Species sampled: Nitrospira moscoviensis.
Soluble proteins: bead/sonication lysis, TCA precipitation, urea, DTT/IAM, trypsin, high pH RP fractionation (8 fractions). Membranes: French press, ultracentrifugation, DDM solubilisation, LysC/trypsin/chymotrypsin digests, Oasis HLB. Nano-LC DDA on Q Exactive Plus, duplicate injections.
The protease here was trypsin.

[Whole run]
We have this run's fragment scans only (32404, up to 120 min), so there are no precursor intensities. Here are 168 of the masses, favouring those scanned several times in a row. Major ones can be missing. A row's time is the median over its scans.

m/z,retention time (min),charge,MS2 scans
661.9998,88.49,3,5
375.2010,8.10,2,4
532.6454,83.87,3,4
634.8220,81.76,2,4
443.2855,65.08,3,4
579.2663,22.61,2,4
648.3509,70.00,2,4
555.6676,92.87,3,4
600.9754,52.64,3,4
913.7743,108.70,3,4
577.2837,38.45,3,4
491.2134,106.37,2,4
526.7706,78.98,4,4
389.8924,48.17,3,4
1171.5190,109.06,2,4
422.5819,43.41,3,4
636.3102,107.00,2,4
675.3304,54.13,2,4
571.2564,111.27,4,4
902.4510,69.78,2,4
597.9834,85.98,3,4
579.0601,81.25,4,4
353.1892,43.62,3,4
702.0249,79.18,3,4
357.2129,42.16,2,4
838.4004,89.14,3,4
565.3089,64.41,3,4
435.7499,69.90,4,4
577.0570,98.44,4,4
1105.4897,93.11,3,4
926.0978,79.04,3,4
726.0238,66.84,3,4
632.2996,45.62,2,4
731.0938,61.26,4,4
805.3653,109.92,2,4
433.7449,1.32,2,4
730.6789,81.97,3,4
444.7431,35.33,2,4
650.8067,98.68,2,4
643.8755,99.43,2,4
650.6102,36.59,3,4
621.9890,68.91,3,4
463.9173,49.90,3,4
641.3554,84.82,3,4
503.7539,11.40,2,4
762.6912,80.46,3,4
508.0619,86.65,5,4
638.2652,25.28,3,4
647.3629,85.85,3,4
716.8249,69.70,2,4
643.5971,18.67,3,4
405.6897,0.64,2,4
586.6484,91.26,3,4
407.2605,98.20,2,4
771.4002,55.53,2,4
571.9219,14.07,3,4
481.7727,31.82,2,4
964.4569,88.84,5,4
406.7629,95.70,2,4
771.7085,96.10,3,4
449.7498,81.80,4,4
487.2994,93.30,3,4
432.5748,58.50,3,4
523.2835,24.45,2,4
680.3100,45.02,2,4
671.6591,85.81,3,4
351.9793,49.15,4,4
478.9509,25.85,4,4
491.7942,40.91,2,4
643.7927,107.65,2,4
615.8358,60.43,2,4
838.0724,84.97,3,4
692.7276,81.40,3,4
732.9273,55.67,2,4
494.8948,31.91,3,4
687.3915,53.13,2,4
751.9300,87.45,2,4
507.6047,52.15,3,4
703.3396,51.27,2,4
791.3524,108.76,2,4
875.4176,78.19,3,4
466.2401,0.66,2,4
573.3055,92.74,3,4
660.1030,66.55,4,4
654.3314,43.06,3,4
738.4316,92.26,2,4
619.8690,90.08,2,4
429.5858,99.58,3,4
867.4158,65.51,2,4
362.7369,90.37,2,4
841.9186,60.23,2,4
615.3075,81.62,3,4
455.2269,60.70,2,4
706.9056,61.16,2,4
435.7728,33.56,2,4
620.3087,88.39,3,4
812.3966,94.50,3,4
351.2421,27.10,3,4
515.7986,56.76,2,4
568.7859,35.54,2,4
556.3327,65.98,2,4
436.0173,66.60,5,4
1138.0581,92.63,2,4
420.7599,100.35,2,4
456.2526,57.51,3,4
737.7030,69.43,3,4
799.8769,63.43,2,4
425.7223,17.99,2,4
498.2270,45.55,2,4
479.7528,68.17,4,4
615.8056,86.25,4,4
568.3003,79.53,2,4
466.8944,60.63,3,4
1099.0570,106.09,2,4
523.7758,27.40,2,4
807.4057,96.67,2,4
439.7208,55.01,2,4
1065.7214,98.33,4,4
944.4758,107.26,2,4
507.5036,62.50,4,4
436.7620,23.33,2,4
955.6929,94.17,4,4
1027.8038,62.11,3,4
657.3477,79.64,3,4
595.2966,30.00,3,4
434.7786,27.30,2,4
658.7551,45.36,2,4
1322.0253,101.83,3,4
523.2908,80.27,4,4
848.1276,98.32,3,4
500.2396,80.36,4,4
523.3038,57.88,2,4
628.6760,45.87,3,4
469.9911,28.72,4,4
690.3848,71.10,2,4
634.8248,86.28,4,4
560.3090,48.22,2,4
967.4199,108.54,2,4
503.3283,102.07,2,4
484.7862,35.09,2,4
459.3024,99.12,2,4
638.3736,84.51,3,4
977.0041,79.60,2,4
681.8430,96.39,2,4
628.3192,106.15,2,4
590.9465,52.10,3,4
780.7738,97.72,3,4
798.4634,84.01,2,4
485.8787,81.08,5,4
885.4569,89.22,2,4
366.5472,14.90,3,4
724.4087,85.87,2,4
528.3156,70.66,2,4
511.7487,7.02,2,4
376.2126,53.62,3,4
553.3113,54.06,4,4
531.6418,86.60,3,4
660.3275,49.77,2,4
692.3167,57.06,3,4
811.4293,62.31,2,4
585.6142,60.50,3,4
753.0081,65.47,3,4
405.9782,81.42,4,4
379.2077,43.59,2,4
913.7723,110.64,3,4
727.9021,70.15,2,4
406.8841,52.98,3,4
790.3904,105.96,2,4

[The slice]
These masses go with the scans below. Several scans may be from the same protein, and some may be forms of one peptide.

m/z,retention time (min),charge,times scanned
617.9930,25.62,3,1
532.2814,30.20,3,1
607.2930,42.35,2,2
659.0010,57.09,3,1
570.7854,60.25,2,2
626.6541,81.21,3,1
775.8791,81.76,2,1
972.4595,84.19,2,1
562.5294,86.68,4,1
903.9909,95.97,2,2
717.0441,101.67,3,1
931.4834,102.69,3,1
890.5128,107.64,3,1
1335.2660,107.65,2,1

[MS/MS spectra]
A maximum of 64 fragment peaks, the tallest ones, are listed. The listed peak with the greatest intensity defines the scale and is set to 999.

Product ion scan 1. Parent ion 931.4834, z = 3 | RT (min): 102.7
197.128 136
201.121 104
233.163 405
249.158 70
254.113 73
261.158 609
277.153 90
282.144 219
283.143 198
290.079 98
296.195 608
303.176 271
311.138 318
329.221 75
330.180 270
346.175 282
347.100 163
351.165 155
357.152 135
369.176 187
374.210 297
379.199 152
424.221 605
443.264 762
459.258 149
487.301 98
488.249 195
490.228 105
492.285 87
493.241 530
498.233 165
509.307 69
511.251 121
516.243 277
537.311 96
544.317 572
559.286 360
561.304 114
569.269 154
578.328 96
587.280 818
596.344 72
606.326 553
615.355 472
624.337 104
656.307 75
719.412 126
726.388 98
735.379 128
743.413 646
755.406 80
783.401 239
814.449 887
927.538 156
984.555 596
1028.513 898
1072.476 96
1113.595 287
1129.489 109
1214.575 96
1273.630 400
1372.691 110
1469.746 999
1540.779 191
Sequences that fit:
* IFYLSIPPSSFAPVC[Carbamidomethyl]EGLAQAGLAGAR [high, 99%]
Peak identities: 1469.746 = y15, 1028.513 = y21^2+, 814.449 = y9, 587.280 = PPSSFA internal, 743.413 = y8, 261.158 = b2, 424.221 = b3, 984.555 = y11, 544.317 = y6, 606.326 = b5-H2O, 615.355 = y7, 233.163 = a2, 1273.630 = y13, 311.138 = FY internal, 374.210 = y4, 1113.595 = y12, 516.243 = PPSSF internal, 303.176 = y3, 282.144 = PPS internal, 283.143 = FY-CO internal, 1540.779 = y16, 369.176 = PPSS internal, 347.100 = C[Carbamidomethyl]EG internal, 927.538 = y10, 197.128 = PV internal, 735.379 = y15^2+, 719.412 = b6-H2O, 511.251 = FYLS internal, 1372.691 = y14, 490.228 = PSSFA internal, 201.121 = LS internal, 624.337 = b5, 290.079 = C[Carbamidomethyl]E internal, 487.301 = y5, 726.388 = y8-NH3, 277.153 = YL internal, 656.307 = PVC[Carbamidomethyl]EGL internal, 596.344 = a5, 249.158 = YL-CO internal

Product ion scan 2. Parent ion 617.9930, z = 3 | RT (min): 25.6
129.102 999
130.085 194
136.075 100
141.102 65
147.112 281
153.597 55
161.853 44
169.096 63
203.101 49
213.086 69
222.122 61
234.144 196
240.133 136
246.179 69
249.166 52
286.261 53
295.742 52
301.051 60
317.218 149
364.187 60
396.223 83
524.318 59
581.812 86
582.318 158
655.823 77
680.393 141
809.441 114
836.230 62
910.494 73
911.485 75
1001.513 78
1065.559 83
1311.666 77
Sequences that fit:
* EKGVKPDSTTETYVAVK [fairly high, 90%]
Peak identities: 129.102 = y1-H2O, 147.112 = y1, 130.085 = y1-NH3, 317.218 = y3, 680.393 = y6, 240.133 = b2-H2O, 809.441 = y7, 136.075 = immonium Y, 396.223 = b4-H2O, 655.823 = y12^2+, 910.494 = y8, 246.179 = y2, 364.187 = TYV internal, 524.318 = b5-H2O

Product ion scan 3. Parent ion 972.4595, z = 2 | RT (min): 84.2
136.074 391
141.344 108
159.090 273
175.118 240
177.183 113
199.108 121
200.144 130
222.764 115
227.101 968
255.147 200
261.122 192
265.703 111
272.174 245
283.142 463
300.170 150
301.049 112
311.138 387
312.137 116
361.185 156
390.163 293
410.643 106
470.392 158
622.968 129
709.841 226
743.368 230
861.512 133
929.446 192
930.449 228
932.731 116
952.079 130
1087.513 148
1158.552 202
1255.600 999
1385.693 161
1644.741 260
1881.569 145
Sequences that fit:
* WLPEYPAGTWGPVEADR [high, 99%]
Peak identities: 1255.600 = y12, 227.101 = PE internal, 136.074 = immonium Y, 390.163 = PEY internal, 159.090 = immonium W, 272.174 = a2, 175.118 = y1, 743.368 = y7, 709.841 = y13^2+, 1158.552 = y11, 929.446 = y8, 261.122 = YP internal, 361.185 = y3, 300.170 = b2, 1087.513 = y10, 199.108 = PE-CO internal

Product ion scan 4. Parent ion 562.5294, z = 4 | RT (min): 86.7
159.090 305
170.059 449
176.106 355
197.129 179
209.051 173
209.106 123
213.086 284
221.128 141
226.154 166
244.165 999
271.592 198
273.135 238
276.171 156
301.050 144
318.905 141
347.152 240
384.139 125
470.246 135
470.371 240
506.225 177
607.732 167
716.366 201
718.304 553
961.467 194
Sequences that fit: none found

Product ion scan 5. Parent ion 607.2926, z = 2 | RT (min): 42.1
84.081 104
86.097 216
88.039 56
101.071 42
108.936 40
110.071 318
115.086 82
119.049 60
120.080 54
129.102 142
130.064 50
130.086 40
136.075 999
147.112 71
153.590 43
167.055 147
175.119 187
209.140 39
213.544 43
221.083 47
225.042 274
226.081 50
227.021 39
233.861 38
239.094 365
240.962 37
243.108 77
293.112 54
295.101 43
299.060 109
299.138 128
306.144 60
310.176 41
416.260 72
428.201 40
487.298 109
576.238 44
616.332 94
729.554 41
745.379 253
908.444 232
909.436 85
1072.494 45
Sequences that fit:
* AAYYEEAGALR [high, 99%]
Peak identities: 136.075 = immonium Y, 745.379 = y7, 908.444 = y8, 86.097 = immonium L/I, 175.119 = y1, 487.298 = y5, 616.332 = y6, 115.086 = a2, 416.260 = y4, 306.144 = b3, 293.112 = YE internal

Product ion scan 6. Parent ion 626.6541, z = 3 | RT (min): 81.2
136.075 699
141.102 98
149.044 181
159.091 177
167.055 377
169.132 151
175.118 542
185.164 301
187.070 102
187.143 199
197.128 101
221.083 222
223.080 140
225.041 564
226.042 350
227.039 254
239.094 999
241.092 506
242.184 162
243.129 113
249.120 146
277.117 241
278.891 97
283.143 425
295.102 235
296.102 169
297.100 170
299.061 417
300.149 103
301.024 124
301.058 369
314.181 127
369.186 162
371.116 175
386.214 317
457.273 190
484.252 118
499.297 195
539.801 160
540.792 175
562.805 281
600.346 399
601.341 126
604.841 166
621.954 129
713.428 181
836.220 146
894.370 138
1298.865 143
Sequences that fit:
* YPHFYADISALTLPNR [fairly high, 90%]
Peak identities: 136.075 = immonium Y, 175.118 = y1, 600.346 = y5, 386.214 = y3, 499.297 = y4, 713.428 = y6, 369.186 = y3-NH3, 894.370 = b7

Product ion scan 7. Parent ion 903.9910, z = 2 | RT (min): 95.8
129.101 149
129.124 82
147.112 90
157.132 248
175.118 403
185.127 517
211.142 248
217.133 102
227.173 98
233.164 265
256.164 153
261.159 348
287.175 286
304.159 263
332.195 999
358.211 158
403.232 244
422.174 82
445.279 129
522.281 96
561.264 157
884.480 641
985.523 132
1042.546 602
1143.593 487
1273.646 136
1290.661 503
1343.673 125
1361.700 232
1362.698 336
Sequences that fit:
* ALFLAFTGTPLIAGEER as its M+1 isotope [fairly high, 90%]
Peak identities: 332.195 = b3, 884.480 = y8, 1042.546 = y10, 185.127 = b2, 1290.661 = y12, 1143.593 = y11, 175.118 = y1, 261.159 = LF internal, 1362.698 = y13 iso1, 233.164 = LF-CO internal, 304.159 = y2, 157.132 = a2, 211.142 = PL internal, 1361.700 = y13, 561.264 = y5, 1273.646 = y12-NH3, 985.523 = y9, 445.279 = b4, 227.173 = LI internal

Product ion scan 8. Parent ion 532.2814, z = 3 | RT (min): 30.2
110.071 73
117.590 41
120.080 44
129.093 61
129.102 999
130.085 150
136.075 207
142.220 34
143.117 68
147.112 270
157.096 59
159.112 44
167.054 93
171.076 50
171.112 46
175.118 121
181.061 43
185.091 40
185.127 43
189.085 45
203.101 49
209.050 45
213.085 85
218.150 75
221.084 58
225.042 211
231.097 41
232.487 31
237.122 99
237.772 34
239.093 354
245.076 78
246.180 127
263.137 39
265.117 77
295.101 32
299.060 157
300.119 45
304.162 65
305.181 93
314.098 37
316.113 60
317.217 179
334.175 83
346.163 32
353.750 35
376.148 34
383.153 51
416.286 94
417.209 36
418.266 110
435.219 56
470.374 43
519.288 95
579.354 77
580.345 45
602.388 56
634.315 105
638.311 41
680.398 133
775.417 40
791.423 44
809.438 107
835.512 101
Relative to scan 2, this peptide measures about 257.13 Da lighter. The peaks in common include that scan's y1, y2, y3, y6 and y7.
Sequences that fit:
* GVKPDSTTETYVAVK [high, 99%]
Peak identities: 129.102 = a2, 147.112 = y1, 136.075 = immonium Y, 317.217 = y3, 130.085 = y1-NH3, 680.398 = y6, 246.180 = y2, 809.438 = y7, 237.122 = TY-CO internal, 416.286 = y4, 213.085 = PD internal, 334.175 = b7-H2O^2+, 579.354 = y5, 265.117 = TY internal, 143.117 = VA-CO internal, 157.096 = b2, 435.219 = TYVA internal, 171.076 = ST-H2O internal, 203.101 = TT internal, 171.112 = VA internal, 300.119 = PDS internal, 189.085 = ST internal, 791.423 = y7-H2O, 159.112 = y3^2+, 231.097 = TE internal, 185.091 = PD-CO internal, 263.137 = YV internal

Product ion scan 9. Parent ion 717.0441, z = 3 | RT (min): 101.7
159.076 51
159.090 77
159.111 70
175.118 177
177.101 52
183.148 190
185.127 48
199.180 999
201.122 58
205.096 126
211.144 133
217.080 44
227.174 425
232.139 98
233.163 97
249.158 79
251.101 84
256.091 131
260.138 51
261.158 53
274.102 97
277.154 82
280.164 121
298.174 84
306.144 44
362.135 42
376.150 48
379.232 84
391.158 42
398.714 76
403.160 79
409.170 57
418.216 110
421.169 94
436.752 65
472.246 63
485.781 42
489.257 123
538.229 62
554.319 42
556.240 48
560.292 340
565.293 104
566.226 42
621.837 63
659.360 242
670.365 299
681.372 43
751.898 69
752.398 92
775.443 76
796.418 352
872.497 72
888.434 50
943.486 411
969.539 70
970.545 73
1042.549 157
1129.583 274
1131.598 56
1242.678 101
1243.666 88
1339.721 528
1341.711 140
Sequences that fit:
* LLFGTDYPLSVFHVAAWGR [high, 99%]
Peak identities: 199.180 = a2, 1339.721 = y12, 227.174 = b2, 943.486 = y8, 796.418 = y7, 560.292 = y5, 670.365 = y12^2+, 1129.583 = y10, 659.360 = y6, 183.148 = PL-CO internal, 175.118 = y1, 1042.549 = y9, 211.144 = PL internal, 256.091 = GTD-H2O internal, 205.096 = FG internal, 489.257 = y4, 280.164 = PLS-H2O internal, 418.216 = y3, 565.293 = y10^2+, 1242.678 = y11, 232.139 = y2, 274.102 = GTD internal, 233.163 = LF-CO internal, 421.169 = FGTD internal, 752.398 = y13^2+ iso1, 298.174 = PLS internal, 159.090 = immonium W, 398.714 = y7^2+, 751.898 = y13^2+, 472.246 = y8^2+, 621.837 = y11^2+, 201.122 = LS internal, 261.158 = LF internal, 177.101 = FG-CO internal, 159.076 = GT internal, 888.434 = y16^2+, 376.150 = DYP internal, 306.144 = FGT internal, 217.080 = TD internal, 681.372 = PLSVFH internal

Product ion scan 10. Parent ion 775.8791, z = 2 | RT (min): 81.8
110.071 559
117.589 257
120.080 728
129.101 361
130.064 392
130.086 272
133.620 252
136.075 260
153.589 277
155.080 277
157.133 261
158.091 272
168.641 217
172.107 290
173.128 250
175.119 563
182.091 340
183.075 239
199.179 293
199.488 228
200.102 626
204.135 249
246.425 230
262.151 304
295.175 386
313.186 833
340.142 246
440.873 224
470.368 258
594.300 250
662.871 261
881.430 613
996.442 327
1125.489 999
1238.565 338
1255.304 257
Sequences that fit:
* QALIEDTWNAFSR [high, 99%]
Peak identities: 1125.489 = y9, 313.186 = b3, 120.080 = immonium F, 200.102 = b2, 881.430 = y7, 175.119 = y1, 295.175 = b3-H2O, 182.091 = b2-H2O, 1238.565 = y10, 996.442 = y8, 262.151 = y2, 172.107 = a2, 158.091 = y1-NH3, 594.300 = y5, 183.075 = b2-NH3

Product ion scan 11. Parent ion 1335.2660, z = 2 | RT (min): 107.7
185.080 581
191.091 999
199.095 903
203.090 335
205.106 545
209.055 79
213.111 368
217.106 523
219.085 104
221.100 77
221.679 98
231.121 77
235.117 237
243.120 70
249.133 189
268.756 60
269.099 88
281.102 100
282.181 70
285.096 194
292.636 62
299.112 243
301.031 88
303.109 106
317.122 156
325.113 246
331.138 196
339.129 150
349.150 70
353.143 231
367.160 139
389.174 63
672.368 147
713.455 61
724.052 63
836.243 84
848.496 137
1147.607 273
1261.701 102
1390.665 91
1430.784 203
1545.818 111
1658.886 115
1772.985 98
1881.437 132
Sequences that fit:
* LIPALYNLLLDGLLPSDYAVLGLGR [low, 60%]
Peak identities: 1147.607 = y11, 1430.784 = y14, 848.496 = y8, 1658.886 = y16, 1545.818 = y15

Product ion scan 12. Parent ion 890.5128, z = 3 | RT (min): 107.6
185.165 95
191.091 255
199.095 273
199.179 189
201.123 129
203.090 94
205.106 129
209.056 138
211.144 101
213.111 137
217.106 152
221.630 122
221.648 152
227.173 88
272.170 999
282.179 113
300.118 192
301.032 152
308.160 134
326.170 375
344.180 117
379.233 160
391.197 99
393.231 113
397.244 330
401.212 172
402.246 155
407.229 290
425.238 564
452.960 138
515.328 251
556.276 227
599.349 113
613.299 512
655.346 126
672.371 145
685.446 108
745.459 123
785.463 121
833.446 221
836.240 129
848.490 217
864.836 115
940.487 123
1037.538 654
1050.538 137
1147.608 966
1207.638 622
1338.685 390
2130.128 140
Sequences that fit:
* LIPALYNLLLDGLLPSDYAVLGLGR [fairly high, 90%]
Peak identities: 1147.608 = y11, 515.328 = y5, 848.490 = y8, 199.179 = a2, 402.246 = y4, 1050.538 = y10, 785.463 = b7, 685.446 = y7, 227.173 = b2

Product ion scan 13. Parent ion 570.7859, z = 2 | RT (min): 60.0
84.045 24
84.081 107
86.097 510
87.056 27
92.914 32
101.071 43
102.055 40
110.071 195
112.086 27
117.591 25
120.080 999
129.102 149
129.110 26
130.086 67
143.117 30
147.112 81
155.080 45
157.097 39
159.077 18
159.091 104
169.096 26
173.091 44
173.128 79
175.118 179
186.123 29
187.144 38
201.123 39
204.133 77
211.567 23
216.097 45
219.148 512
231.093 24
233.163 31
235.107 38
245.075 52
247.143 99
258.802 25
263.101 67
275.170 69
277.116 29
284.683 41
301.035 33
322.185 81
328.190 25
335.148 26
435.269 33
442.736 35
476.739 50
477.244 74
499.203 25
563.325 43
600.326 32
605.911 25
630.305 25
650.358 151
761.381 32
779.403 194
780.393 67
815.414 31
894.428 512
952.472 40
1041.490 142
Sequences that fit:
* VFDESQIFR [high, 99%]
Peak identities: 120.080 = immonium F, 219.148 = a2, 894.428 = y7, 86.097 = immonium L/I, 779.403 = y6, 175.118 = y1, 650.358 = y5, 1041.490 = y8, 247.143 = b2, 322.185 = y2, 263.101 = FD internal, 245.075 = DE internal, 216.097 = SQ internal, 101.071 = immonium Q, 563.325 = y4, 102.055 = immonium E, 235.107 = FD-CO internal, 435.269 = y3, 112.086 = immonium R-NH3, 84.045 = immonium E-H2O

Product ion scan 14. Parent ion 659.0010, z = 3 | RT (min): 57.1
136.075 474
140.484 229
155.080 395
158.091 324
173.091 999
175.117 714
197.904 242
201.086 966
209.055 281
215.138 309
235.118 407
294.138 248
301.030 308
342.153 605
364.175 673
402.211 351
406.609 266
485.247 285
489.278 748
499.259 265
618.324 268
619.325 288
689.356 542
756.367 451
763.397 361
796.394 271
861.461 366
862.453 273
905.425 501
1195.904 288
Sequences that fit:
* YIDHVQITVSEAEGVGTR as its M+1 isotope [fairly high, 90%]
Peak identities: 489.278 = y5, 175.117 = y1, 689.356 = y7, 905.425 = y9, 136.075 = immonium Y, 756.367 = b6, 158.091 = y1-NH3, 619.325 = y6 iso1, 618.324 = y6

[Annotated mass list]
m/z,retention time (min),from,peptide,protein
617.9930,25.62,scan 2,EKGVKPDSTTETYVAVK,zwf1
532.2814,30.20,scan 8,GVKPDSTTETYVAVK,zwf1
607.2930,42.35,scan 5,AAYYEEAGALR,zwf1
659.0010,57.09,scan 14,YIDHVQITVSEAEGVGTR as its M+1 isotope,zwf1
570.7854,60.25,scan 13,VFDESQIFR,zwf1
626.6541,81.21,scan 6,YPHFYADISALTLPNR,Putative Amidohydrolase (A0A0K2GA91)
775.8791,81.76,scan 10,QALIEDTWNAFSR,zwf1
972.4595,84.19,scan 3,WLPEYPAGTWGPVEADR,zwf1
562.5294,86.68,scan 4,unknown,-
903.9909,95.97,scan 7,ALFLAFTGTPLIAGEER as its M+1 isotope,Type I restriction enzyme endonuclease subunit (A0A0K2GA96)
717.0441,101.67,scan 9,LLFGTDYPLSVFHVAAWGR,Putative Amidohydrolase (A0A0K2GA91)
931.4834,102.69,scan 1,IFYLSIPPSSFAPVC[Carbamidomethyl]EGLAQAGLAGAR,zwf1
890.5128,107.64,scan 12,LIPALYNLLLDGLLPSDYAVLGLGR,zwf1
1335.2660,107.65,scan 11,LIPALYNLLLDGLLPSDYAVLGLGR (uncertain),"zwf1, if the peptide is right"

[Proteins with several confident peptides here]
- Scans 1, 2, 3, 5, 8, 10, 12, 13 and 14: 9 peptides of Glucose-6-phosphate 1-dehydrogenase (zwf1, A0A0K2GB65). These scans cover residues 39-63, 85-97, 133-159, 191-199, 230-258, 329-345 and 486-502 of its 514 residues. Scan 11 may belong here too.
- Scans 6 and 9: 2 peptides of Putative Amidohydrolase (NITMOv2_1071, A0A0K2GA91). These scans cover residues 233-248 and 265-283 of its 323 residues.